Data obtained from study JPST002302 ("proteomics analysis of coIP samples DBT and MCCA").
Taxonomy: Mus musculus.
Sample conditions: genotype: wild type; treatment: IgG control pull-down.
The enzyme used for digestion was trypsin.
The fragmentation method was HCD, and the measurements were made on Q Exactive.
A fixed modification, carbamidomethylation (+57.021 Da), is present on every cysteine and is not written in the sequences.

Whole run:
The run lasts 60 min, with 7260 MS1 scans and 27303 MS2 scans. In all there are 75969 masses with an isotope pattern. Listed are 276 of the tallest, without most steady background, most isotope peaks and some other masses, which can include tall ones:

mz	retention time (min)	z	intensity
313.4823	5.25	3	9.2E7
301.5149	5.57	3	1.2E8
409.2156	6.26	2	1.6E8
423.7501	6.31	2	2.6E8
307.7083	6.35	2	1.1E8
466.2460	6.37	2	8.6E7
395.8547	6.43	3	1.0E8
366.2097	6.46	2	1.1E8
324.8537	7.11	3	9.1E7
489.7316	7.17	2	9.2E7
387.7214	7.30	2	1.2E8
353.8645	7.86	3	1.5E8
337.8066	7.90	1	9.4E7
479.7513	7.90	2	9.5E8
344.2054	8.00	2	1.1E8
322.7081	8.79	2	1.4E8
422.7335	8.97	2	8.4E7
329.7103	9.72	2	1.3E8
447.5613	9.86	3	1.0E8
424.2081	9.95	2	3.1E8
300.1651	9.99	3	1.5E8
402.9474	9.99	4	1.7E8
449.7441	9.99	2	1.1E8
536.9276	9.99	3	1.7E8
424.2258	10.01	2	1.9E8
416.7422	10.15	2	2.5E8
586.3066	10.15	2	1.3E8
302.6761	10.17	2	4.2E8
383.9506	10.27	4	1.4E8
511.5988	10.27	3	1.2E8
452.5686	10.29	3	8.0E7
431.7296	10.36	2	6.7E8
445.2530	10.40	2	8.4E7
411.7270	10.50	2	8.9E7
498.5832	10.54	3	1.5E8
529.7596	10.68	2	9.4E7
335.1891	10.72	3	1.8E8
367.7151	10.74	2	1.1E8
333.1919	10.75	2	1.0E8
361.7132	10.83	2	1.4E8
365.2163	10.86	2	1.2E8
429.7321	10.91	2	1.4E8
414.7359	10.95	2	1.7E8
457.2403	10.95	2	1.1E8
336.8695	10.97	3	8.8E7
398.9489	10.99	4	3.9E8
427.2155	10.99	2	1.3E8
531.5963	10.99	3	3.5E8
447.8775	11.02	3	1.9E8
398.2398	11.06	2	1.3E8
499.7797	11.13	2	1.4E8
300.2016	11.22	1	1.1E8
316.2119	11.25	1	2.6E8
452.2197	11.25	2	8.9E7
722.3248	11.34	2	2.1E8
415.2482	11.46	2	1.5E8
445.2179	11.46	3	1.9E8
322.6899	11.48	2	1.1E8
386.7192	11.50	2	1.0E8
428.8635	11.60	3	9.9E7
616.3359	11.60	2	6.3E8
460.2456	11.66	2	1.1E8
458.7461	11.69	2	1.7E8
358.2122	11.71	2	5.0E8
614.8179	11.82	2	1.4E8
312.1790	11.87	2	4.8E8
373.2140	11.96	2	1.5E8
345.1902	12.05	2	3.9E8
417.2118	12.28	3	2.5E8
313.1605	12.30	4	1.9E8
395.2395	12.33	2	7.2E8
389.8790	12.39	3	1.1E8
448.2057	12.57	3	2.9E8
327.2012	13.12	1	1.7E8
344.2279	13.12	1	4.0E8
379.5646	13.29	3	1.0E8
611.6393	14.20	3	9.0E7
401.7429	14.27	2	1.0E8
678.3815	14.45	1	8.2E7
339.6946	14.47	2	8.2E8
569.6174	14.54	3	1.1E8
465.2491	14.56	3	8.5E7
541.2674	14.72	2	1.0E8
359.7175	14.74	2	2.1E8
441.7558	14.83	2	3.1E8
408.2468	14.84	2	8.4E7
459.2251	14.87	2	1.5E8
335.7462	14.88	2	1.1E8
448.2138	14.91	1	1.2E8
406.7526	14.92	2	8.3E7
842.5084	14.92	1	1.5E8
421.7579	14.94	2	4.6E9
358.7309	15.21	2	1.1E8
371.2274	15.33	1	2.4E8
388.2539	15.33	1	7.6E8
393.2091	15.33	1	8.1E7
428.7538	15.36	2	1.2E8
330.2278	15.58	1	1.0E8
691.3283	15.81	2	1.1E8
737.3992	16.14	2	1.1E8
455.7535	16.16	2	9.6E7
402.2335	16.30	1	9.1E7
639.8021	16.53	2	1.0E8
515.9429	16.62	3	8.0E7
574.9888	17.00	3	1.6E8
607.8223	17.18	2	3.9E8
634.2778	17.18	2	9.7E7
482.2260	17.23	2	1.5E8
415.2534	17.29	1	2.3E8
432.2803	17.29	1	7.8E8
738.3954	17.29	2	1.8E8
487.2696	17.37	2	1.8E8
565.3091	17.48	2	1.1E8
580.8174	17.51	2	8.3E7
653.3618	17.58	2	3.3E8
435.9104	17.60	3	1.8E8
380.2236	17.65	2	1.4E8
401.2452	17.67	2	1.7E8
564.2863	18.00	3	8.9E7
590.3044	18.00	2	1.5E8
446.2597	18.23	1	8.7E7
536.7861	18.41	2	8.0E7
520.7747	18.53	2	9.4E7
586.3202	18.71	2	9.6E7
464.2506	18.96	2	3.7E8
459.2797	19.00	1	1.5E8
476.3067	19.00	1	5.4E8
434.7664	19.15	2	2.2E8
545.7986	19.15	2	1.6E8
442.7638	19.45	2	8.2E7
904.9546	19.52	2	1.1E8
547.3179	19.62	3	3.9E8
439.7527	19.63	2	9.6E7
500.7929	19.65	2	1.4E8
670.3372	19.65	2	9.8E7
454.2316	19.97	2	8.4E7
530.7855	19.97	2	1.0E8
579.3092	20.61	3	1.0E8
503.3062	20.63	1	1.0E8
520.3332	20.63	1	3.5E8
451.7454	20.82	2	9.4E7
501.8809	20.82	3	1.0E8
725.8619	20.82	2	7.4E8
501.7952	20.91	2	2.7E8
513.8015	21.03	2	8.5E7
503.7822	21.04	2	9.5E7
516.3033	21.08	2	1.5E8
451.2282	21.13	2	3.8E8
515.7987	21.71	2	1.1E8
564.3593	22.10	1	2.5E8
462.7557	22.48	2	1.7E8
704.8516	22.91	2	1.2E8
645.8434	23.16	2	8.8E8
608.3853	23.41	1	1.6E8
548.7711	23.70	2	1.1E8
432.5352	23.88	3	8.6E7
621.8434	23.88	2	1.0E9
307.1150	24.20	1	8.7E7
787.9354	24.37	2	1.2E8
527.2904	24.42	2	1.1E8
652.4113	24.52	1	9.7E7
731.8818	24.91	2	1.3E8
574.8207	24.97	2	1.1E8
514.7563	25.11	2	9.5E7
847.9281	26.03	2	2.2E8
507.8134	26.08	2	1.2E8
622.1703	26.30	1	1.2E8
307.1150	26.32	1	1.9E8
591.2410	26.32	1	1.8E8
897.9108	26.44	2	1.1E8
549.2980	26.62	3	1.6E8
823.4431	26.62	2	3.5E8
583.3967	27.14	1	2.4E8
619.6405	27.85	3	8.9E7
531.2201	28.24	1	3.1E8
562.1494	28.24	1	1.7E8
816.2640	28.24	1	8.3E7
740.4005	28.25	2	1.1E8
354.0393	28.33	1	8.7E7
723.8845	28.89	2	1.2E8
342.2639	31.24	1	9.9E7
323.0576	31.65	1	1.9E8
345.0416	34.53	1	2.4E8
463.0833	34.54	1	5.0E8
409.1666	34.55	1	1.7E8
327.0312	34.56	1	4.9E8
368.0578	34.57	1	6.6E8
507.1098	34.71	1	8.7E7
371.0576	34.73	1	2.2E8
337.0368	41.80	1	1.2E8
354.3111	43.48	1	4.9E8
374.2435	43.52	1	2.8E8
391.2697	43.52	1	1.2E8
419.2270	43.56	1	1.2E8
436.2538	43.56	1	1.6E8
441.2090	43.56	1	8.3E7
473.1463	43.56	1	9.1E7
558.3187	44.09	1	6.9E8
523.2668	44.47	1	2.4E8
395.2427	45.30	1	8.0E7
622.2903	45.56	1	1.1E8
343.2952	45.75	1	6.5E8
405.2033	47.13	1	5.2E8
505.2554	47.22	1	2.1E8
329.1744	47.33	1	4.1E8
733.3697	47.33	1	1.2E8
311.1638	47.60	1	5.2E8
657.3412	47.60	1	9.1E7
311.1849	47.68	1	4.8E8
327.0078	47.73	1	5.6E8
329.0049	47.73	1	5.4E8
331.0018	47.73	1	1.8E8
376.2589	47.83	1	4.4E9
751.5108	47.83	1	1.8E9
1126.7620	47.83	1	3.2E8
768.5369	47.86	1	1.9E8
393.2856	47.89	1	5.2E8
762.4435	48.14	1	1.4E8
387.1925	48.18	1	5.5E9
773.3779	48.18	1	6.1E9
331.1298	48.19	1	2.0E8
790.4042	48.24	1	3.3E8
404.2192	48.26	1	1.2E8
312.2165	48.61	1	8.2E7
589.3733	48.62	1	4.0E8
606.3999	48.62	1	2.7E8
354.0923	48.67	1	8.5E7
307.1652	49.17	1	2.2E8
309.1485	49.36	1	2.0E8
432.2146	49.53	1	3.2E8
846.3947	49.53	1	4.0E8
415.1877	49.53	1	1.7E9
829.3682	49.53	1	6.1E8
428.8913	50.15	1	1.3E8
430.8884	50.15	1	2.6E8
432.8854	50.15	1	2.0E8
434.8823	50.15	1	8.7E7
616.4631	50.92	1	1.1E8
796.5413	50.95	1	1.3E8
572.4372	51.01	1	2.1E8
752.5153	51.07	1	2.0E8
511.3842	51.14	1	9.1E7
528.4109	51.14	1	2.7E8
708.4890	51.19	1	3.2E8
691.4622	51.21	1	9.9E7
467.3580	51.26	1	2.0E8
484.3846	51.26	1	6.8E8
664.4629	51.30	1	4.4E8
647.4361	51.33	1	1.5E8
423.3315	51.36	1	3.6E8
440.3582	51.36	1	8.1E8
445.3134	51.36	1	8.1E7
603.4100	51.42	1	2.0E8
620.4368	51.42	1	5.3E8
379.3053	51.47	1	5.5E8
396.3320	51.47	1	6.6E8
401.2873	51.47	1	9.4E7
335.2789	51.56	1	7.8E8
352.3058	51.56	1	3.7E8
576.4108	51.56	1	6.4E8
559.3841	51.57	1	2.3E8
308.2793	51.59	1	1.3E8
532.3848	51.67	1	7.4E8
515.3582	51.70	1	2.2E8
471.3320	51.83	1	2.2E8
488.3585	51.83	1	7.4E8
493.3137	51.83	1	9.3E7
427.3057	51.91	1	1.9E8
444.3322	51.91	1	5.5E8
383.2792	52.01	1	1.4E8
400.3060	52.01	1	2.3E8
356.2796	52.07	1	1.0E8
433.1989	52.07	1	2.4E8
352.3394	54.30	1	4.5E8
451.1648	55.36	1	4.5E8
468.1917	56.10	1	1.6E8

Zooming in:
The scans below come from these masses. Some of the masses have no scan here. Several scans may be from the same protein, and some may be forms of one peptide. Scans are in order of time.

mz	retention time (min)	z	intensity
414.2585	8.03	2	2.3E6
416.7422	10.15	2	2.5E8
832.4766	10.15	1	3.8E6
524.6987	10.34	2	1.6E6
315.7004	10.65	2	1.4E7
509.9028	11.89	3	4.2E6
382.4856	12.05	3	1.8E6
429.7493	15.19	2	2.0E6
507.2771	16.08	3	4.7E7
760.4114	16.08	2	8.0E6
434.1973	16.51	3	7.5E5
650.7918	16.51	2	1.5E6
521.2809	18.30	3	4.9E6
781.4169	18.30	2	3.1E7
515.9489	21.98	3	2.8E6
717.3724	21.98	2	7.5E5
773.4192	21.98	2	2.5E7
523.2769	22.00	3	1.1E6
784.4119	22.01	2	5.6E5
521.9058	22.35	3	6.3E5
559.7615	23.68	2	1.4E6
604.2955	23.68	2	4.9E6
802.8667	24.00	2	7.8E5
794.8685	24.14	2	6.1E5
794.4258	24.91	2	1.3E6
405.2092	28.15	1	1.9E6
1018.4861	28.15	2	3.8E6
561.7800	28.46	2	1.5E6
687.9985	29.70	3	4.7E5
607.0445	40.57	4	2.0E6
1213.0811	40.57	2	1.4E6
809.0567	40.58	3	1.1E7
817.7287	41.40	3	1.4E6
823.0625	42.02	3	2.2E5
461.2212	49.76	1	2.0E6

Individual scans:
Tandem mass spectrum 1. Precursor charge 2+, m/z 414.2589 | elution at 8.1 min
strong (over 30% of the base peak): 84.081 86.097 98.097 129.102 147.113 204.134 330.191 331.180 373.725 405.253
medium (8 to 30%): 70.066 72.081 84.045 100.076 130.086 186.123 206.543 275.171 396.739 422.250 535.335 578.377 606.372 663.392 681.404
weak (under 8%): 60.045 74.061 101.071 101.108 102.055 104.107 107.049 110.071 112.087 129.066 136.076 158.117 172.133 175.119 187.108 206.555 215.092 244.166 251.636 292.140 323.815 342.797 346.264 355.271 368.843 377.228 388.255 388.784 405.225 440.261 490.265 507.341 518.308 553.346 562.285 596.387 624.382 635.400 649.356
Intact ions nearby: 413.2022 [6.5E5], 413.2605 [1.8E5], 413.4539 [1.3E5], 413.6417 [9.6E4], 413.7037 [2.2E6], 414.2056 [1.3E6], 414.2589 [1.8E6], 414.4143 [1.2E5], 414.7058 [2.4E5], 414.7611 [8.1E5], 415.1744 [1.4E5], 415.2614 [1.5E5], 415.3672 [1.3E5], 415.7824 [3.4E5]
Peak assignments: 147.113 -> y1 | 204.134 -> y2 | 275.171 -> y3 | 388.255 -> y4 | 440.261 -> b4 | 553.346 -> b5 | 624.382 -> b6 | 681.404 -> b7 | 129.102 -> y1-H2O | 130.086 -> y1-NH3 | 186.123 -> y2-H2O | 187.108 -> y2-NH3 | 422.250 -> b4-H2O | 535.335 -> b5-H2O | 606.372 -> b6-H2O | 663.392 -> b7-H2O | 596.387 -> a6 | 405.253 -> parent-H2O 2+ | 84.081 -> immonium K-NH3 | 86.097 -> immonium L/I | 101.108 -> immonium K | 112.087 -> immonium R-NH3
Shortlist:
1. (ac)-AIGRIAGK: 90%
From: RNA-binding protein PNO1 (Pno1, Q9CPS7)

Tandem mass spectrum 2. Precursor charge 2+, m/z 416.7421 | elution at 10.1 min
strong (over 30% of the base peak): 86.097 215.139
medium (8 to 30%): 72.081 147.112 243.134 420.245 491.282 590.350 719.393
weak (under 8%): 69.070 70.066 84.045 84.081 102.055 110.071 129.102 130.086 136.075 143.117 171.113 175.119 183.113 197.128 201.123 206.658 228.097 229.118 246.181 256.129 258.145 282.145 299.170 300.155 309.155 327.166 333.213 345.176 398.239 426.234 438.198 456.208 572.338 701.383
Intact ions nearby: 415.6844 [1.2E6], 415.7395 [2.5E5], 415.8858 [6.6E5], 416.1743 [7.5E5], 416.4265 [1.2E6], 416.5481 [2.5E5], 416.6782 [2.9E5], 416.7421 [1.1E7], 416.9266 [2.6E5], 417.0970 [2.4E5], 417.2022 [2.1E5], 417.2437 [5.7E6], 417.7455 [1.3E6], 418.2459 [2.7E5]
Peak assignments: 147.112 -> y1 | 246.181 -> y2 | 333.213 -> y3 | 420.245 -> y4 | 491.282 -> y5 | 590.350 -> y6 | 719.393 -> y7 | 243.134 -> b2 | 129.102 -> y1-H2O | 130.086 -> y1-NH3 | 572.338 -> y6-H2O | 701.383 -> y7-H2O | 215.139 -> a2 | 143.117 -> internal VA-CO | 171.113 -> internal VA | 201.123 -> internal EV-CO | 229.118 -> internal EV | 258.145 -> internal VAS | 282.145 -> internal EVA-H2O | 300.155 -> internal EVA | 345.176 -> internal VASS | 72.081 -> immonium V | 84.045 -> immonium E-H2O | 84.081 -> immonium K-NH3 | 86.097 -> immonium L/I | 102.055 -> immonium E
Shortlist:
1. IEVASSVK: 99%
From: Sarcoplasmic/endoplasmic reticulum calcium ATPase 2 (Atp2a2, O55143)

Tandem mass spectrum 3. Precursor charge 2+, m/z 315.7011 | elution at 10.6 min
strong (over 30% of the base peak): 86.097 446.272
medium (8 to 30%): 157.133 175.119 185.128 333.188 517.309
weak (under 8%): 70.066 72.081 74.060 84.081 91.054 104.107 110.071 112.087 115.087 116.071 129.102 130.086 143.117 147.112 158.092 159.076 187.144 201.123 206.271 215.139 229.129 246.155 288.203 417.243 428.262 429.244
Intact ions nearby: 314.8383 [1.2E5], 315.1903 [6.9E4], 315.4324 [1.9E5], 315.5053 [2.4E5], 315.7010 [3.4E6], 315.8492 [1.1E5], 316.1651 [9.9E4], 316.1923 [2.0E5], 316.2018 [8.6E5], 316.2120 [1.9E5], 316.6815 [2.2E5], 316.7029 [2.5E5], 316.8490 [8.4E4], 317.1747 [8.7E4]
Peak assignments: 147.112 -> y1 | 446.272 -> y5 | 517.309 -> y6 | 185.128 -> b2 | 129.102 -> y1-H2O | 130.086 -> y1-NH3 | 429.244 -> y5-NH3 | 157.133 -> a2 | 84.081 -> immonium K-NH3 | 86.097 -> immonium L/I
Shortlist:
1. IAGKGGK: 80%
From: RNA-binding protein PNO1 (Pno1, Q9CPS7), if the peptide is right

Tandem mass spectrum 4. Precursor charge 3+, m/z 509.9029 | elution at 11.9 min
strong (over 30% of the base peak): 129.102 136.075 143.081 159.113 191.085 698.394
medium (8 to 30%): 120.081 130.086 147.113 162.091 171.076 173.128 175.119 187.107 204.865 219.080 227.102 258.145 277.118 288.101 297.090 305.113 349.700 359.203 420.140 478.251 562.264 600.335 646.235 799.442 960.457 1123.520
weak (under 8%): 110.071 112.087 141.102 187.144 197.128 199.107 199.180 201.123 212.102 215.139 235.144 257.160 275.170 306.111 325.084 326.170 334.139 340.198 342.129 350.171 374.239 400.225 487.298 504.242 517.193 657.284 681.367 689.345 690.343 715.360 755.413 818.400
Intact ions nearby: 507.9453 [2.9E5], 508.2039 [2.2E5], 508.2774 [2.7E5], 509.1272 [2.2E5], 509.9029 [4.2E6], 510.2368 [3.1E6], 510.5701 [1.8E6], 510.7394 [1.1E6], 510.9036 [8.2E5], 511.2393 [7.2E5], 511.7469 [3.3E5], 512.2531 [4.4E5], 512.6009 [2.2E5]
Peak assignments: no assignments
Shortlist: unidentified

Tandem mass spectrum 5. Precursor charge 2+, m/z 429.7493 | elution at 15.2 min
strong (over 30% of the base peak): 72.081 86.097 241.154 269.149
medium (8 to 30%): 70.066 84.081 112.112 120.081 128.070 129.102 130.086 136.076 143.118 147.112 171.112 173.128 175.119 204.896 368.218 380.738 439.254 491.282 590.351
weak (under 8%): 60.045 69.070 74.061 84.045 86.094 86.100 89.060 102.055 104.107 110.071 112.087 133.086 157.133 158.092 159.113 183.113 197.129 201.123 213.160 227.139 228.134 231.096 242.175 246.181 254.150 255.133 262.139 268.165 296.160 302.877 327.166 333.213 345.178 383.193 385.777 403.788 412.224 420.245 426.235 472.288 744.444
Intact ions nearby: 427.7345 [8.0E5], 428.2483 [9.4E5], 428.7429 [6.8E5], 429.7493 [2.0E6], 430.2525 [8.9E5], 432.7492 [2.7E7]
Compared with scan 2, the neutral mass is about 26.01 Da heavier. The peaks in common include that scan's y1, y2, y3, y4, y5 and y6. Moved by the same mass: scan 2's b2 to 269.149.
Peak assignments: 147.112 -> y1 | 246.181 -> y2 | 333.213 -> y3 | 420.245 -> y4 | 491.282 -> y5 | 590.351 -> y6 | 269.149 -> b2 | 368.218 -> b3 | 439.254 -> b4 | 129.102 -> y1-H2O | 130.086 -> y1-NH3 | 112.112 -> a1 | 241.154 -> a2 | 143.118 -> internal VA-CO | 171.112 -> internal VA | 345.178 -> internal VASS | 60.045 -> immonium S | 72.081 -> immonium V | 84.045 -> immonium E-H2O | 84.081 -> immonium K-NH3 | 86.097 -> immonium L/I | 102.055 -> immonium E
Shortlist:
1. (+26)-IEVASSVK: 85%
From: Sarcoplasmic/endoplasmic reticulum calcium ATPase 2 (Atp2a2, O55143)

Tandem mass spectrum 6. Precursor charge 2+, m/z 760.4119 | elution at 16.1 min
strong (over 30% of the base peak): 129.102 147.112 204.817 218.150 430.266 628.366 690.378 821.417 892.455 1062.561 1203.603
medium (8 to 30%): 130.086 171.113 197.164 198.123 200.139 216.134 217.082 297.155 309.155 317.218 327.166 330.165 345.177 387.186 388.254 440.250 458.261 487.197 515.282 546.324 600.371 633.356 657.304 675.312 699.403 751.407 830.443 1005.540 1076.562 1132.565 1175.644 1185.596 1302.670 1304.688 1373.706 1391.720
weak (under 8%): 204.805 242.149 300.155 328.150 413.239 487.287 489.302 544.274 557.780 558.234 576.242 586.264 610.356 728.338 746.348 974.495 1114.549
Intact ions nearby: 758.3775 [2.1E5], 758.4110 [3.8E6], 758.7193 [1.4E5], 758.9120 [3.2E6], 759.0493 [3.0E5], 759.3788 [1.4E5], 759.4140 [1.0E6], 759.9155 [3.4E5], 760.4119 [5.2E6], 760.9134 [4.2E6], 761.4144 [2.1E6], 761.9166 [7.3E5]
Peak assignments: 147.112 -> y1 | 218.150 -> y2 | 317.218 -> y3 | 388.254 -> y4 | 489.302 -> y5 | 546.324 -> y6 | 633.356 -> y7 | 690.378 -> y8 | 821.417 -> y9 | 892.455 -> y10 | 1005.540 -> y11 | 1062.561 -> y12 | 1175.644 -> y13 | 1304.688 -> y14 | 1391.720 -> y15 | 216.134 -> b2 | 345.177 -> b3 | 458.261 -> b4 | 515.282 -> b5 | 628.366 -> b6 | 699.403 -> b7 | 830.443 -> b8 | 974.495 -> b10 | 1132.565 -> b12 | 1203.603 -> b13 | 1302.670 -> b14 | 1373.706 -> b15 | 129.102 -> y1-H2O | 130.086 -> y1-NH3 | 200.139 -> y2-H2O | 198.123 -> b2-H2O | 327.166 -> b3-H2O | 328.150 -> b3-NH3 | 440.250 -> b4-H2O | 610.356 -> b6-H2O | 1114.549 -> b12-H2O | 557.780 -> b12-H2O 2+ | 1185.596 -> b13-H2O | 430.266 -> a4 | 487.287 -> a5 | 600.371 -> a6 | 751.407 -> parent-H2O 2+ | 171.113 -> internal IG | 217.082 -> internal SE | 242.149 -> internal GIA | 300.155 -> internal EIG | 330.165 -> internal SEI | 387.186 -> internal SEIG | 413.239 -> internal EIGI
Shortlist:
1. KSEIGIAMGSGTAVAK: 99%
From: Sarcoplasmic/endoplasmic reticulum calcium ATPase 2 (Atp2a2, O55143)

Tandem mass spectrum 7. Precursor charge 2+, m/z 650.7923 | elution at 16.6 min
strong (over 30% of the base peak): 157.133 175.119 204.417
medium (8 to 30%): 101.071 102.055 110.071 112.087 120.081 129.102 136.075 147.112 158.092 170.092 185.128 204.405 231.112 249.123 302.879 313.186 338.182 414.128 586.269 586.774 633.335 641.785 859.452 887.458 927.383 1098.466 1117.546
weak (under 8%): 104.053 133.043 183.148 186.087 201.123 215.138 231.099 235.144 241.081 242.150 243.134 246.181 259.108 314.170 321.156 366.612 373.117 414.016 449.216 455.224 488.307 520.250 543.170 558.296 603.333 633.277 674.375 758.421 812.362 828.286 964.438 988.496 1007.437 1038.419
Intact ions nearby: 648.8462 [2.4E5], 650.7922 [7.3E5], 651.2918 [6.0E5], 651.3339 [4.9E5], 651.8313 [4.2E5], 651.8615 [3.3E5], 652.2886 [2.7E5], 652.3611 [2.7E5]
Peak assignments: 175.119 -> y1 | 558.296 -> y5 | 758.421 -> y7 | 887.458 -> y8 | 414.128 -> b3 | 543.170 -> b4 | 927.383 -> b8 | 158.092 -> y1-NH3 | 641.785 -> parent-H2O 2+ | 101.071 -> immonium Q | 102.055 -> immonium E | 112.087 -> immonium R-NH3 | 120.081 -> immonium F
Shortlist:
1. EFDELSPSAQR plus a sodium ion in place of a proton (+21.982 Da), site not determined: 90%
From: Sarcoplasmic/endoplasmic reticulum calcium ATPase 2 (Atp2a2, O55143)

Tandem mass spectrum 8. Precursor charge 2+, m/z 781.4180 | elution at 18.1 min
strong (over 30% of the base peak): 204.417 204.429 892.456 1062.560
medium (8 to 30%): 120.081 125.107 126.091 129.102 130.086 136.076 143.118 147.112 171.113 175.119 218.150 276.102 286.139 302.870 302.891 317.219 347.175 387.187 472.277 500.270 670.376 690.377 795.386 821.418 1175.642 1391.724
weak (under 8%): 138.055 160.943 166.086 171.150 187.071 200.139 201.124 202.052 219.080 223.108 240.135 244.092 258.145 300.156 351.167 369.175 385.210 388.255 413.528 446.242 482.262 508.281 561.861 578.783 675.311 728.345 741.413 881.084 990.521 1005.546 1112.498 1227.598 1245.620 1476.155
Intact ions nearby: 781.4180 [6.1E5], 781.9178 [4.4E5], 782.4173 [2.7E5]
Compared with scan 6, this peptide measures about 42.01 Da heavier. Recurring here: scan 6's y4, y8, y9, y10, y11, y12, y13 and y15. Shifted by that mass: scan 6's b2 to 258.145, b3 to 387.187, b4 to 500.270, b6 to 670.376, b7 to 741.413.
Peak assignments: 147.112 -> y1 | 218.150 -> y2 | 317.219 -> y3 | 388.255 -> y4 | 690.377 -> y8 | 821.418 -> y9 | 892.456 -> y10 | 1005.546 -> y11 | 1062.560 -> y12 | 1175.642 -> y13 | 1391.724 -> y15 | 171.113 -> b1 | 258.145 -> b2 | 387.187 -> b3 | 500.270 -> b4 | 670.376 -> b6 | 741.413 -> b7 | 1245.620 -> b13 | 129.102 -> y1-H2O | 130.086 -> y1-NH3 | 200.139 -> y2-H2O | 201.124 -> y2-NH3 | 472.277 -> y5-NH3 | 240.135 -> b2-H2O | 369.175 -> b3-H2O | 482.262 -> b4-H2O | 578.783 -> b12-H2O 2+ | 1227.598 -> b13-H2O | 143.118 -> a1 | 276.102 -> internal MGS | 300.156 -> internal EIG
Shortlist:
1. (ac)-KSEIGIAMGSGTAVAK: 90%
From: Sarcoplasmic/endoplasmic reticulum calcium ATPase 2 (Atp2a2, O55143)

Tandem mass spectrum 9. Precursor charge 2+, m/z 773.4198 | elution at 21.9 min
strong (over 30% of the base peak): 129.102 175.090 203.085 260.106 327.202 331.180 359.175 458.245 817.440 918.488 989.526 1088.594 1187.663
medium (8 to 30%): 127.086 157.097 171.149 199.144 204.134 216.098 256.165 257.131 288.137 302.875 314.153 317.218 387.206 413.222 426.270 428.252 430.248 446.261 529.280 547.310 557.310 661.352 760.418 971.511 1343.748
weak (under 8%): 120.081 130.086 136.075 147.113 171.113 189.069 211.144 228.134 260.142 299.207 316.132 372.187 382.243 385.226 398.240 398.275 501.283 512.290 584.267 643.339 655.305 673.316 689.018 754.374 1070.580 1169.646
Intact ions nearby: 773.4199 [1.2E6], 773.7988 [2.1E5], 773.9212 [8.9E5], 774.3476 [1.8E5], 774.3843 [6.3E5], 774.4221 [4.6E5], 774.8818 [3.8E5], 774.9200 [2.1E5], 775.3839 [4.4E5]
Peak assignments: 147.113 -> y1 | 204.134 -> y2 | 317.218 -> y3 | 446.261 -> y4 | 547.310 -> y5 | 661.352 -> y6 | 760.418 -> y7 | 817.440 -> y8 | 918.488 -> y9 | 989.526 -> y10 | 1088.594 -> y11 | 1187.663 -> y12 | 1343.748 -> y14 | 203.085 -> b2 | 260.106 -> b3 | 359.175 -> b4 | 458.245 -> b5 | 557.310 -> b6 | 129.102 -> y1-H2O | 130.086 -> y1-NH3 | 299.207 -> y3-H2O | 428.252 -> y4-H2O | 643.339 -> y6-H2O | 971.511 -> y10-H2O | 1070.580 -> y11-H2O | 1169.646 -> y12-H2O | 175.090 -> a2 | 331.180 -> a4 | 430.248 -> a5 | 157.097 -> internal GV | 171.113 -> internal VA | 171.149 -> internal VV-CO | 189.069 -> internal MG | 199.144 -> internal VV | 216.098 -> internal NT | 256.165 -> internal GVV | 288.137 -> internal MGV | 372.187 -> internal TGVN | 387.206 -> internal MGVV
Shortlist:
1. AMGVVVATGVNTEIGK: 99%
From: Sarcoplasmic/endoplasmic reticulum calcium ATPase 2 (Atp2a2, O55143)

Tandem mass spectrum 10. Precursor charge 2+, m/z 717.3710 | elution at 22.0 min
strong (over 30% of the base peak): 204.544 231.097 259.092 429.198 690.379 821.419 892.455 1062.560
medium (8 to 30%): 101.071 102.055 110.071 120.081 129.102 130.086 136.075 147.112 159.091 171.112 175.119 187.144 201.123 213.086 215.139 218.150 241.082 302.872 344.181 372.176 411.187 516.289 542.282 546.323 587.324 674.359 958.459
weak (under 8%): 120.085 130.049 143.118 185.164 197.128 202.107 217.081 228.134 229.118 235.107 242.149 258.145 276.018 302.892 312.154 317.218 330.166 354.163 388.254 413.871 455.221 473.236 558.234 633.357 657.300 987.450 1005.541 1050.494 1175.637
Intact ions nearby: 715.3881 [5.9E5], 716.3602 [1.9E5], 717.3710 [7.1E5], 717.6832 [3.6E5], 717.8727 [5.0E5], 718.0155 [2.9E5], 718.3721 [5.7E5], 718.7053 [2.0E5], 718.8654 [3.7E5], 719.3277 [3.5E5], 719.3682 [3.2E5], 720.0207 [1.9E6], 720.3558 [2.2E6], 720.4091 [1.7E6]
Relative to scan 8, the neutral mass is about 128.09 Da lighter. Shared peaks include that scan's y3, y4, y8, y9, y10, y11, y12 and y13. Moved by the same mass: scan 8's b2 to 130.049 (b1 here), b3 to 259.092 (b2 here), b4 to 372.176 (b3 here), b6 to 542.282 (b5 here).
Peak assignments: 147.112 -> y1 | 218.150 -> y2 | 317.218 -> y3 | 388.254 -> y4 | 546.323 -> y6 | 633.357 -> y7 | 690.379 -> y8 | 821.419 -> y9 | 892.455 -> y10 | 1005.541 -> y11 | 1062.560 -> y12 | 1175.637 -> y13 | 130.049 -> b1 | 259.092 -> b2 | 372.176 -> b3 | 429.198 -> b4 | 542.282 -> b5 | 129.102 -> y1-H2O | 130.086 -> y1-NH3 | 201.123 -> y2-NH3 | 241.082 -> b2-H2O | 354.163 -> b3-H2O | 411.187 -> b4-H2O | 102.055 -> a1 | 231.097 -> a2 | 344.181 -> a3 | 143.118 -> internal IG-CO | 171.112 -> internal IG | 242.149 -> internal GIA
Shortlist:
1. (ac)-SEIGIAMGSGTAVAK: 85%
From: Sarcoplasmic/endoplasmic reticulum calcium ATPase 2 (Atp2a2, O55143)

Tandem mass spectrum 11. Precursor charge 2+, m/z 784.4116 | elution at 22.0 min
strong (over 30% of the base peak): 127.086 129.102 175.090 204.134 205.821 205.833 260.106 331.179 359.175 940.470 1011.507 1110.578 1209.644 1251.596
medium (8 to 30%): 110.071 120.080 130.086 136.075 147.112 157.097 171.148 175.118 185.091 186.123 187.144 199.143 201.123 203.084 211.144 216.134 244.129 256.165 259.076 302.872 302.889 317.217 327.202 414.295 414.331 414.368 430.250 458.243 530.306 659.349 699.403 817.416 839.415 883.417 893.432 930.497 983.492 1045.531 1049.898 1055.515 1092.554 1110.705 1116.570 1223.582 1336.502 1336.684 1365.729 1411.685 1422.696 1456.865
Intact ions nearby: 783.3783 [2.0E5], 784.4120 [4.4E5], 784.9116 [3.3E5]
Relative to scan 9, the neutral mass is about 21.98 Da heavier. The peaks in common include scan 9's b2, b3, b4, b5, y1, y2 and y3. Moved by the same mass: that scan's y8 to 839.415, y9 to 940.470, y10 to 1011.507, y11 to 1110.578, y12 to 1209.644.
Peak assignments: 147.112 -> y1 | 204.134 -> y2 | 317.217 -> y3 | 839.415 -> y8 | 940.470 -> y9 | 1011.507 -> y10 | 1110.578 -> y11 | 1209.644 -> y12 | 1365.729 -> y14 | 203.084 -> b2 | 260.106 -> b3 | 359.175 -> b4 | 458.243 -> b5 | 1251.596 -> b13 | 129.102 -> y1-H2O | 130.086 -> y1-NH3 | 186.123 -> y2-H2O | 175.090 -> a2 | 331.179 -> a4 | 430.250 -> a5 | 157.097 -> internal GV | 171.148 -> internal VV-CO | 199.143 -> internal VV | 256.165 -> internal GVV
Shortlist:
1. AMGVVVATGVNTEIGK and a sodium ion in place of a proton (+21.982 Da), position not fixed by the fragments: 90%
From: Sarcoplasmic/endoplasmic reticulum calcium ATPase 2 (Atp2a2, O55143)

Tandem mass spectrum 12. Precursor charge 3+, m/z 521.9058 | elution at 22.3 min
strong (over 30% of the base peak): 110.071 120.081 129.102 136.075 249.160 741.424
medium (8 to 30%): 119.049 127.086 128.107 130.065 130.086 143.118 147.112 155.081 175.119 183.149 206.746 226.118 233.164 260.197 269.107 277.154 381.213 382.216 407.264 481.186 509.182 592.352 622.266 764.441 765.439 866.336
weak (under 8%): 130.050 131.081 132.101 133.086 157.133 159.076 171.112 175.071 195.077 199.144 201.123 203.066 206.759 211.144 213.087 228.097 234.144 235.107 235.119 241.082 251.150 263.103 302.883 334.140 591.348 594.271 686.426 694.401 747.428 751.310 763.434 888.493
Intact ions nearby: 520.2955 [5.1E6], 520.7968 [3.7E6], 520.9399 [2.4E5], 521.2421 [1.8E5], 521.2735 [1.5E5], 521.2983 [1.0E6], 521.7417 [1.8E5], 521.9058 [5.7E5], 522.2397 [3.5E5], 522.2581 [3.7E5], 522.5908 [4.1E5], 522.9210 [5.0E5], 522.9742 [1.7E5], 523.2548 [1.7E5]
Peak assignments: 147.112 -> y1 | 260.197 -> y2 | 407.264 -> y3 | 129.102 -> y1-H2O | 130.086 -> y1-NH3 | 241.082 -> b2-H2O | 509.182 -> b4-H2O | 622.266 -> b5-H2O | 751.310 -> b6-H2O | 866.336 -> b7-H2O | 334.140 -> internal AN(deam)F | 110.071 -> immonium H | 120.081 -> immonium F
Shortlist:
1. EEMHLEDSAN(deam)FIK: 55%
2. EEMHLEDSANFIK selected as M+1: 15%
A deamidated peptide is hard to tell from a heavier isotope of the unmodified one.
From: Sarcoplasmic/endoplasmic reticulum calcium ATPase 2 (Atp2a2, O55143), if the peptide is right

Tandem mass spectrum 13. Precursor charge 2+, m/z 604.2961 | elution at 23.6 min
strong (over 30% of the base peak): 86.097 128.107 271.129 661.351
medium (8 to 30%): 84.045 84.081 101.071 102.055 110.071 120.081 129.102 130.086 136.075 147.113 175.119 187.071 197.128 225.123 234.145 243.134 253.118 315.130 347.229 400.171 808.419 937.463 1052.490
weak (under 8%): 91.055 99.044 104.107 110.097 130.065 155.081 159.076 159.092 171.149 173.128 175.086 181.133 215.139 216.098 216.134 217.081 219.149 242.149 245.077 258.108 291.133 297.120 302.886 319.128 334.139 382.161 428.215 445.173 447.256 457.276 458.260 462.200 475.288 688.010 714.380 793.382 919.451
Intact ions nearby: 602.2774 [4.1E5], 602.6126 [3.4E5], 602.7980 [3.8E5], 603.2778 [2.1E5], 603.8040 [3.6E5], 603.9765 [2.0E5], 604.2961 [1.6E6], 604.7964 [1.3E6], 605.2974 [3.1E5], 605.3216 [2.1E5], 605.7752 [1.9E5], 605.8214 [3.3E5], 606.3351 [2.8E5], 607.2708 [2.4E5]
Peak assignments: 147.113 -> y1 | 234.145 -> y2 | 347.229 -> y3 | 475.288 -> y4 | 661.351 -> y6 | 808.419 -> y7 | 937.463 -> y8 | 1052.490 -> y9 | 271.129 -> b2 | 400.171 -> b3 | 129.102 -> y1-H2O | 130.086 -> y1-NH3 | 216.134 -> y2-H2O | 457.276 -> y4-H2O | 458.260 -> y4-NH3 | 919.451 -> y8-H2O | 253.118 -> b2-H2O | 382.161 -> b3-H2O | 128.107 -> a1 | 243.134 -> a2 | 159.076 -> internal GE-CO | 187.071 -> internal GE | 217.081 -> internal DE-CO | 242.149 -> internal QL | 245.077 -> internal DE | 258.108 -> internal EQ | 297.120 -> internal GEQ-H2O | 315.130 -> internal GEQ | 334.139 -> internal EFG | 428.215 -> internal GEQL | 462.200 -> internal FGEQ | 84.045 -> immonium E-H2O | 84.081 -> immonium K-NH3 | 86.097 -> immonium L/I | 101.071 -> immonium Q | 102.055 -> immonium E | 120.081 -> immonium F
Shortlist:
1. (ac)-LDEFGEQLSK: 80%
From: Sarcoplasmic/endoplasmic reticulum calcium ATPase 2 (Atp2a2, O55143) (or a close relative), if the peptide is right

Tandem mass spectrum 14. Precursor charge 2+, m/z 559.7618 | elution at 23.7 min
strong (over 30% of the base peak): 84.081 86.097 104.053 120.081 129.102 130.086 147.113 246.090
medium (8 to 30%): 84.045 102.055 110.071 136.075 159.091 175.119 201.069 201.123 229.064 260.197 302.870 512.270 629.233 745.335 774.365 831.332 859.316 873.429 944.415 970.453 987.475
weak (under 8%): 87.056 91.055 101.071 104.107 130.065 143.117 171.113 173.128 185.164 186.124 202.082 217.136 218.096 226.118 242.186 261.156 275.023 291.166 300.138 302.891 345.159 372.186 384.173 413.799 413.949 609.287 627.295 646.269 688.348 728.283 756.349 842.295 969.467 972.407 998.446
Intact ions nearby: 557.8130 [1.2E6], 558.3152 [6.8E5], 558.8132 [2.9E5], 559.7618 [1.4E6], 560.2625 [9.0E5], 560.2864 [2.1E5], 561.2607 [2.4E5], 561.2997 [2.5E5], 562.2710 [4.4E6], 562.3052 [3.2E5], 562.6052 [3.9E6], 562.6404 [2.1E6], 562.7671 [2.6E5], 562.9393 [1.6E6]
Peak assignments: 147.113 -> y1 | 260.197 -> y2 | 512.270 -> y4 | 627.295 -> y5 | 774.365 -> y6 | 873.429 -> y7 | 987.475 -> y8 | 246.090 -> b2 | 345.159 -> b3 | 972.407 -> b8 | 129.102 -> y1-H2O | 130.086 -> y1-NH3 | 242.186 -> y2-H2O | 609.287 -> y5-H2O | 756.349 -> y6-H2O | 969.467 -> y8-H2O | 970.453 -> y8-NH3 | 229.064 -> b2-NH3 | 842.295 -> b7-NH3 | 218.096 -> a2 | 944.415 -> a8 | 84.081 -> immonium K-NH3 | 86.097 -> immonium L/I | 87.056 -> immonium N | 104.053 -> immonium M | 120.081 -> immonium F
Shortlist:
1. MNVFDTELK, carrying a sodium ion in place of a proton (+21.982 Da) at an undetermined site: 90%
From: Sarcoplasmic/endoplasmic reticulum calcium ATPase 2 (Atp2a2, O55143)

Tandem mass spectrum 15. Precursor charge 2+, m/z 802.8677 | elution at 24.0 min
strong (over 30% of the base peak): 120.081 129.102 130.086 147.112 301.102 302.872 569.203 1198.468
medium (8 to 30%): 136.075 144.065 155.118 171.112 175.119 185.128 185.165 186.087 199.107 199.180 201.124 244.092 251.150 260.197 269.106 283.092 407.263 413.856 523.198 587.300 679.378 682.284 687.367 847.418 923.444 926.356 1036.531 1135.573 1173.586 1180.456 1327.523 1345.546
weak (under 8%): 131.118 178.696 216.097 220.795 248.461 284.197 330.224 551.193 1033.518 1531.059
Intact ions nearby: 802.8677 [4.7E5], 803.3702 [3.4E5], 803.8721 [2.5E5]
Peak assignments: 147.112 -> y1 | 260.197 -> y2 | 407.263 -> y3 | 679.378 -> y6 | 923.444 -> y8 | 1036.531 -> y9 | 1173.586 -> y10 | 587.300 -> y10 2+ | 301.102 -> b2 | 569.203 -> b4 | 682.284 -> b5 | 926.356 -> b7 | 1198.468 -> b10 | 1345.546 -> b11 | 129.102 -> y1-H2O | 130.086 -> y1-NH3 | 283.092 -> b2-H2O | 551.193 -> b4-H2O | 1180.456 -> b10-H2O | 1327.523 -> b11-H2O | 144.065 -> a1 | 186.087 -> internal AN | 251.150 -> internal HL | 269.106 -> internal MH | 120.081 -> immonium F
Shortlist:
1. (ac)-EEMHLEDSANFIK: 80%
From: Sarcoplasmic/endoplasmic reticulum calcium ATPase 2 (Atp2a2, O55143), if the peptide is right

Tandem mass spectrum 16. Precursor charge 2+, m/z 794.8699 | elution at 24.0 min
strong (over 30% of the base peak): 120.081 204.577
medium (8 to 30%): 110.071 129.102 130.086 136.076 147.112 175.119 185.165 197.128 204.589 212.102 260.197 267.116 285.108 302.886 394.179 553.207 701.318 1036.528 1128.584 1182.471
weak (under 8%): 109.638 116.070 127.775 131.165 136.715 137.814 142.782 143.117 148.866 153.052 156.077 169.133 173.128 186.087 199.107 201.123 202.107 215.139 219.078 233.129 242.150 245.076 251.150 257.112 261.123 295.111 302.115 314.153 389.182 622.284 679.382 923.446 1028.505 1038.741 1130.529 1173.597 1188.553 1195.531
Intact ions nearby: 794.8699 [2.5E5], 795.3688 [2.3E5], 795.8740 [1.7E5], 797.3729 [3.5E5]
Peak assignments: 147.112 -> y1 | 260.197 -> y2 | 679.382 -> y6 | 923.446 -> y8 | 1036.528 -> y9 | 1173.597 -> y10 | 285.108 -> b2 | 553.207 -> b4 | 1182.471 -> b10 | 129.102 -> y1-H2O | 130.086 -> y1-NH3 | 257.112 -> a2 | 110.071 -> immonium H | 120.081 -> immonium F
Shortlist:
1. (+26)-EEMHLEDSANFIK: 90%
From: Sarcoplasmic/endoplasmic reticulum calcium ATPase 2 (Atp2a2, O55143)

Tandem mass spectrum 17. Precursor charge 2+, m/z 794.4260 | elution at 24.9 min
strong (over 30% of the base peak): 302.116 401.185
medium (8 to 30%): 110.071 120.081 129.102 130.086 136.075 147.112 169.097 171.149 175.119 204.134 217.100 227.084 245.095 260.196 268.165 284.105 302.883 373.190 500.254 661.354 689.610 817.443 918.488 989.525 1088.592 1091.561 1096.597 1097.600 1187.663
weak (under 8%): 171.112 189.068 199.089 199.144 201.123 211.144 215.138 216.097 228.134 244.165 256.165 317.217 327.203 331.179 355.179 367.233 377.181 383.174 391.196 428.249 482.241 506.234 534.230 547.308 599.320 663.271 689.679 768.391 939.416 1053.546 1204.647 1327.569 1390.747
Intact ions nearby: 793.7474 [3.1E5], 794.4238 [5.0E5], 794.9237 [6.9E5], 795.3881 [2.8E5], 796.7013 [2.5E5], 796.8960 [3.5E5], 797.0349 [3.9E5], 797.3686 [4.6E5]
Compared with scan 9, the neutral mass is about 42.01 Da heavier. The peaks in common include scan 9's y3, y5, y6, y8, y9, y10, y11 and y12. Moved by the same mass: that scan's b2 to 245.095, b3 to 302.116, b4 to 401.185, b5 to 500.254, b6 to 599.320.
Peak assignments: 147.112 -> y1 | 204.134 -> y2 | 317.217 -> y3 | 547.308 -> y5 | 661.354 -> y6 | 817.443 -> y8 | 918.488 -> y9 | 989.525 -> y10 | 1088.592 -> y11 | 1187.663 -> y12 | 245.095 -> b2 | 302.116 -> b3 | 401.185 -> b4 | 500.254 -> b5 | 599.320 -> b6 | 129.102 -> y1-H2O | 130.086 -> y1-NH3 | 428.249 -> y4-H2O | 227.084 -> b2-H2O | 284.105 -> b3-H2O | 383.174 -> b4-H2O | 482.241 -> b5-H2O | 217.100 -> a2 | 373.190 -> a4 | 171.112 -> internal VA | 171.149 -> internal VV-CO | 199.144 -> internal VV | 216.097 -> internal NT | 256.165 -> internal GVV
Shortlist:
1. (+26)-AM(ox)GVVVATGVNTEIGK: 90%
From: Sarcoplasmic/endoplasmic reticulum calcium ATPase 2 (Atp2a2, O55143)

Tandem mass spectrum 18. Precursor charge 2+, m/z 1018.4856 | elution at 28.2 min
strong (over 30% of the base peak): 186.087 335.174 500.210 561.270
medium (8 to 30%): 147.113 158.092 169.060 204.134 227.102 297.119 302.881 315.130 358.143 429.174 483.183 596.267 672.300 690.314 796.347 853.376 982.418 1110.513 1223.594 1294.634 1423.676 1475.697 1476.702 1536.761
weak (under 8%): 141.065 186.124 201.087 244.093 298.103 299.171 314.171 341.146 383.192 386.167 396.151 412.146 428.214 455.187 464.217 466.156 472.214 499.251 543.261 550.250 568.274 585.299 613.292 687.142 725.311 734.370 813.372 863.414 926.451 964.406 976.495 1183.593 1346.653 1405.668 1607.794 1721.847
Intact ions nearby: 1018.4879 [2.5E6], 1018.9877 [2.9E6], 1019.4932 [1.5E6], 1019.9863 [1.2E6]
Peak assignments: 147.113 -> y1 | 204.134 -> y2 | 335.174 -> y3 | 464.217 -> y4 | 561.270 -> y5 | 690.314 -> y6 | 853.376 -> y7 | 982.418 -> y8 | 1110.513 -> y9 | 1223.594 -> y10 | 1294.634 -> y11 | 1423.676 -> y12 | 1536.761 -> y13 | 1607.794 -> y14 | 1721.847 -> y15 | 186.087 -> b2 | 315.130 -> b3 | 429.174 -> b4 | 500.210 -> b5 | 613.292 -> b6 | 813.372 -> b8 | 926.451 -> b9 | 1183.593 -> b11 | 1346.653 -> b12 | 1475.697 -> b13 | 186.124 -> y2-H2O | 543.261 -> y5-H2O | 672.300 -> y6-H2O | 964.406 -> y8-H2O | 1405.668 -> y12-H2O | 169.060 -> b2-NH3 | 297.119 -> b3-H2O | 298.103 -> b3-NH3 | 412.146 -> b4-NH3 | 483.183 -> b5-NH3 | 596.267 -> b6-NH3 | 725.311 -> b7-NH3 | 796.347 -> b8-NH3 | 158.092 -> a2 | 472.214 -> a5 | 585.299 -> a6 | 201.087 -> internal AE | 227.102 -> internal EP | 244.093 -> internal EN | 299.171 -> internal NAI | 314.171 -> internal AIE | 358.143 -> internal PEM | 386.167 -> internal AENA | 428.214 -> internal ENAI | 550.250 -> internal KEYE | 1476.702 -> b13 isotope
Shortlist:
1. NAENAIEALKEYEPEMGK: 99%
From: Sarcoplasmic/endoplasmic reticulum calcium ATPase 2 (Atp2a2, O55143) (or a close relative)

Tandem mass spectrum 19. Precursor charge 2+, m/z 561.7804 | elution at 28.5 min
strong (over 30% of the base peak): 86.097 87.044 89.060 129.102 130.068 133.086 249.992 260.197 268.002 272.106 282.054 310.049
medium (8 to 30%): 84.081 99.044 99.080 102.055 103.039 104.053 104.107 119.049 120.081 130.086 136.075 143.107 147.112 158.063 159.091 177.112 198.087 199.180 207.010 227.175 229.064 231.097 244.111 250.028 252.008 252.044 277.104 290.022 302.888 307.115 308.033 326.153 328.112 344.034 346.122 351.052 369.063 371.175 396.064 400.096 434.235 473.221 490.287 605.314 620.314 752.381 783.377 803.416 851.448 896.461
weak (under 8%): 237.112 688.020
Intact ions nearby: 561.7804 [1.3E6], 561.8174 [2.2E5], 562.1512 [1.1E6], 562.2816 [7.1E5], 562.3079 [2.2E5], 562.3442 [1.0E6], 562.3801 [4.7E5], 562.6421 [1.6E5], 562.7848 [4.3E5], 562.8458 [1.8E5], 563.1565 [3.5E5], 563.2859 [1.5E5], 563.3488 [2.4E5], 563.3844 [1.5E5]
Peak assignments: 147.112 -> y1 | 260.197 -> y2 | 490.287 -> y4 | 605.314 -> y5 | 752.381 -> y6 | 851.448 -> y7 | 158.063 -> b1 | 272.106 -> b2 | 371.175 -> b3 | 129.102 -> y1-H2O | 130.086 -> y1-NH3 | 130.068 -> a1 | 244.111 -> a2 | 328.112 -> internal DTE-H2O | 346.122 -> internal DTE | 84.081 -> immonium K-NH3 | 86.097 -> immonium L/I | 102.055 -> immonium E | 104.053 -> immonium M | 120.081 -> immonium F
Shortlist:
1. (+26)-MNVFDTELK: 90%
From: Sarcoplasmic/endoplasmic reticulum calcium ATPase 2 (Atp2a2, O55143)

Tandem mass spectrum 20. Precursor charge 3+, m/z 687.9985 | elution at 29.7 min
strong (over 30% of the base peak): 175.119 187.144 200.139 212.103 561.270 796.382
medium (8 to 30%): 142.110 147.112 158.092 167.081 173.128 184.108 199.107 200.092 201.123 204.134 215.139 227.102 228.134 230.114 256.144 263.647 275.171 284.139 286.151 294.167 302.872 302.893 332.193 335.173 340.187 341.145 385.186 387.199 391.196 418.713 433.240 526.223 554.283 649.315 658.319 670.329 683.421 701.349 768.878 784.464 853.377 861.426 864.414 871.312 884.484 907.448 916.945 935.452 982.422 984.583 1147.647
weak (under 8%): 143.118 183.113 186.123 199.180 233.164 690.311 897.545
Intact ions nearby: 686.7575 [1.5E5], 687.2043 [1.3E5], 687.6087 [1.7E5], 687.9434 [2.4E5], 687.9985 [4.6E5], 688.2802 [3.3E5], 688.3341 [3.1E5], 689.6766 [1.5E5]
Against scan 18, the neutral mass is about 26.02 Da heavier. The peaks in common include scan 18's y1, y2, y3, y5, y6, y7 and y8. Shifted by that mass: that scan's b2 to 212.103, b3 to 341.145, b5 to 526.223.
Peak assignments: 147.112 -> y1 | 204.134 -> y2 | 335.173 -> y3 | 561.270 -> y5 | 690.311 -> y6 | 853.377 -> y7 | 982.422 -> y8 | 768.878 -> y13 2+ | 861.426 -> y15 2+ | 212.103 -> b2 | 341.145 -> b3 | 526.223 -> b5 | 864.414 -> b15 2+ | 186.123 -> y2-H2O | 916.945 -> y16-H2O 2+ | 935.452 -> b9-NH3 | 184.108 -> a2
Shortlist:
1. (+26)-NAENAIEALKEYEPEMGK: 85%
From: Sarcoplasmic/endoplasmic reticulum calcium ATPase 2 (Atp2a2, O55143) (or a close relative)

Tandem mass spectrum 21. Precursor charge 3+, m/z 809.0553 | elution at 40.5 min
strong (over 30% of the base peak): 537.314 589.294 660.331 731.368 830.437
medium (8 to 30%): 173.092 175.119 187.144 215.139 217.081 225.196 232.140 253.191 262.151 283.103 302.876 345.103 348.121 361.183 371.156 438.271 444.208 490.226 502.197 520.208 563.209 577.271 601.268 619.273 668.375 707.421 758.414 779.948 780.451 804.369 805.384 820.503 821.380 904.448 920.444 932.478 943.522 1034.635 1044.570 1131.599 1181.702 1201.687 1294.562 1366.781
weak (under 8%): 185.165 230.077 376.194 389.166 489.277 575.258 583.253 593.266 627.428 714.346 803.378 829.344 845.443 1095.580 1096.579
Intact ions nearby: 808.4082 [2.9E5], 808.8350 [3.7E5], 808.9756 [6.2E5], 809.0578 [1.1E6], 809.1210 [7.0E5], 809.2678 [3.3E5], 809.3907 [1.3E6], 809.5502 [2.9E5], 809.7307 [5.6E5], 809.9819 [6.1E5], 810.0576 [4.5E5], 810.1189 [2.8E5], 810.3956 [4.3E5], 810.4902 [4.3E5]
Peak assignments: 175.119 -> y1 | 232.140 -> y2 | 361.183 -> y3 | 490.226 -> y4 | 589.294 -> y5 | 660.331 -> y6 | 731.368 -> y7 | 830.437 -> y8 | 943.522 -> y9 | 1044.570 -> y10 | 1131.599 -> y11 | 173.092 -> b2 | 389.166 -> b4 | 520.208 -> b5 | 619.273 -> b6 | 1294.562 -> b12 | 371.156 -> b4-H2O | 502.197 -> b5-H2O | 601.268 -> b6-H2O | 714.346 -> b7-H2O | 803.378 -> parent-NH3 3+ | 187.144 -> internal TI-CO | 215.139 -> internal TI | 217.081 -> internal SE | 230.077 -> internal DN | 345.103 -> internal DDN | 348.121 -> internal SEM
Shortlist:
1. TASEMVLADDNFSTIVAAVEEGR: 99%
From: Sarcoplasmic/endoplasmic reticulum calcium ATPase 2 (Atp2a2, O55143) (or a close relative)

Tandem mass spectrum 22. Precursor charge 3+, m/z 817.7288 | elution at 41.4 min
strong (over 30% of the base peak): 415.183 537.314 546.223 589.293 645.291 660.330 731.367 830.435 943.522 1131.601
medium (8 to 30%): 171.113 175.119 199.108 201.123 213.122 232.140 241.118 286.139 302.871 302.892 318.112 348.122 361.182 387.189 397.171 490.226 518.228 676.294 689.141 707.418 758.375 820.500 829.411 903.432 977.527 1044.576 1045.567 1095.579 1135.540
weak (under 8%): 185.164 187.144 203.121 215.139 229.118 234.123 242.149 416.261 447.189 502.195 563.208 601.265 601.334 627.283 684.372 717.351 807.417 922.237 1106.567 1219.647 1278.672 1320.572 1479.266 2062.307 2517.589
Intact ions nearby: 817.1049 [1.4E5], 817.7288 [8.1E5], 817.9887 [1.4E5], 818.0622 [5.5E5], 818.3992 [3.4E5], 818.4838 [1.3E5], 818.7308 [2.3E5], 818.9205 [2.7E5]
Compared with scan 21, this peptide measures about 26.02 Da heavier. The peaks in common include scan 21's y4, y5, y6, y7, y8, y9, y10 and y11. Moved by the same mass: that scan's b2 to 199.108, b4 to 415.183, b5 to 546.223, b6 to 645.291, b12 to 1320.572.
Peak assignments: 175.119 -> y1 | 232.140 -> y2 | 361.182 -> y3 | 490.226 -> y4 | 589.293 -> y5 | 660.330 -> y6 | 731.367 -> y7 | 830.435 -> y8 | 943.522 -> y9 | 1044.576 -> y10 | 1131.601 -> y11 | 1278.672 -> y12 | 199.108 -> b2 | 286.139 -> b3 | 415.183 -> b4 | 546.223 -> b5 | 645.291 -> b6 | 758.375 -> b7 | 829.411 -> b8 | 1320.572 -> b12 | 397.171 -> b4-H2O | 627.283 -> b6-H2O | 171.113 -> a2 | 387.189 -> a4 | 518.228 -> a5 | 187.144 -> internal TI-CO | 201.123 -> internal VE-CO | 215.139 -> internal TI | 229.118 -> internal VE | 242.149 -> internal VAA | 348.122 -> internal SEM | 447.189 -> internal SEMV
Shortlist:
1. (+26)-TASEMVLADDNFSTIVAAVEEGR: 90%
From: Sarcoplasmic/endoplasmic reticulum calcium ATPase 2 (Atp2a2, O55143) (or a close relative)

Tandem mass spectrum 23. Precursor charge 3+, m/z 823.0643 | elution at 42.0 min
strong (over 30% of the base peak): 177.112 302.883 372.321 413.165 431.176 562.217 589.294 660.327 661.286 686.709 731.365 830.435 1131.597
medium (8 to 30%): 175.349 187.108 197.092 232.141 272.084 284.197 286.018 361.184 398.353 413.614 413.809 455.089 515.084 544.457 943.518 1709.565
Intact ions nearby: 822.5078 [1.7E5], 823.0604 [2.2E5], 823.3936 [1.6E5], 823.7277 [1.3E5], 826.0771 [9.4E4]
Against scan 21, this peptide measures about 42.03 Da heavier. Recurring here: scan 21's y2, y3, y5, y6, y7, y8, y9 and y11. Shifted by that mass: that scan's b6 to 661.286.
Peak assignments: 232.141 -> y2 | 361.184 -> y3 | 589.294 -> y5 | 660.327 -> y6 | 731.365 -> y7 | 830.435 -> y8 | 943.518 -> y9 | 1131.597 -> y11 | 431.176 -> b4 | 562.217 -> b5 | 661.286 -> b6 | 197.092 -> b2-H2O | 413.165 -> b4-H2O | 187.108 -> a2 | 284.197 -> internal VLA
Shortlist:
1. (ac)-TASEMVLADDNFSTIVAAVEEGR: 90%
From: Sarcoplasmic/endoplasmic reticulum calcium ATPase 2 (Atp2a2, O55143) (or a close relative)

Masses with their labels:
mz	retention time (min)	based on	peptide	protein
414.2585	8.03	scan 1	(ac)-AIGRIAGK	Pno1
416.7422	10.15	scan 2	IEVASSVK	Atp2a2
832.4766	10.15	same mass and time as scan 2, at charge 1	IEVASSVK	Atp2a2
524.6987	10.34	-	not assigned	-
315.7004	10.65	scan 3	IAGKGGK (uncertain)	Pno1, if the peptide is right
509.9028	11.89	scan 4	not assigned	-
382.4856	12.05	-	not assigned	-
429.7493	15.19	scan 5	(+26)-IEVASSVK	Atp2a2
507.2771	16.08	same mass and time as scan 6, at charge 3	KSEIGIAMGSGTAVAK	Atp2a2
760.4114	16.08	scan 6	KSEIGIAMGSGTAVAK	Atp2a2
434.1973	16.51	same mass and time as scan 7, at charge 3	EFDELSPSAQR plus a sodium ion in place of a proton (+21.982 Da), site not determined	Atp2a2
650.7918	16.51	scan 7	EFDELSPSAQR plus a sodium ion in place of a proton (+21.982 Da), site not determined	Atp2a2
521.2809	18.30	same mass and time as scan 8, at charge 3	(ac)-KSEIGIAMGSGTAVAK	Atp2a2
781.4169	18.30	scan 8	(ac)-KSEIGIAMGSGTAVAK	Atp2a2
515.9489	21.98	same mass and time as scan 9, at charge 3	AMGVVVATGVNTEIGK	Atp2a2
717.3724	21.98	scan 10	(ac)-SEIGIAMGSGTAVAK	Atp2a2
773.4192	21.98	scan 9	AMGVVVATGVNTEIGK	Atp2a2
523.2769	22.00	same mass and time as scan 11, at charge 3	AMGVVVATGVNTEIGK with a sodium ion in place of a proton (+21.982 Da) (unlocalised)	Atp2a2
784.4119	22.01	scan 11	AMGVVVATGVNTEIGK plus a sodium ion in place of a proton (+21.982 Da), site not determined	Atp2a2
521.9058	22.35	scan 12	EEMHLEDSAN(deam)FIK (uncertain)	Atp2a2, if the peptide is right
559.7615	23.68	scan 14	MNVFDTELK plus a sodium ion in place of a proton (+21.982 Da), site not determined	Atp2a2
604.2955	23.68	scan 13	(ac)-LDEFGEQLSK (uncertain)	Atp2a2 (or a close relative), if the peptide is right
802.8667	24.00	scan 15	(ac)-EEMHLEDSANFIK (uncertain)	Atp2a2, if the peptide is right
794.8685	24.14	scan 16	(+26)-EEMHLEDSANFIK	Atp2a2
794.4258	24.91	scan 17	(+26)-AM(ox)GVVVATGVNTEIGK	Atp2a2
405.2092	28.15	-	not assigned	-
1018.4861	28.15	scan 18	NAENAIEALKEYEPEMGK	Atp2a2 (or a close relative)
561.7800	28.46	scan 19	(+26)-MNVFDTELK	Atp2a2
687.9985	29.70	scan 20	(+26)-NAENAIEALKEYEPEMGK	Atp2a2 (or a close relative)
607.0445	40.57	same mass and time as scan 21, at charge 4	TASEMVLADDNFSTIVAAVEEGR	Atp2a2 (or a close relative)
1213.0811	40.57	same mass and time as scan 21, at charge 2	TASEMVLADDNFSTIVAAVEEGR	Atp2a2 (or a close relative)
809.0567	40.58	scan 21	TASEMVLADDNFSTIVAAVEEGR	Atp2a2 (or a close relative)
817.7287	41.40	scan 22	(+26)-TASEMVLADDNFSTIVAAVEEGR	Atp2a2 (or a close relative)
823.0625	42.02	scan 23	(ac)-TASEMVLADDNFSTIVAAVEEGR	Atp2a2 (or a close relative)
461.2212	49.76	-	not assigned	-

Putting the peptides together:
- Scans 2, 5, 6, 7, 8, 9, 10, 11, 14, 16, 17, 18, 19, 20, 21, 22 and 23: 9 peptides of Sarcoplasmic/endoplasmic reticulum calcium ATPase 2 (Atp2a2, O55143). These scans cover residues 111-128, 219-234, 452-460, 573-585, 604-611, 656-666 and 712-750 of its 1044 residues. 2 of the peptides could also come from a close relative. Scans 12, 13 and 15 may belong here too.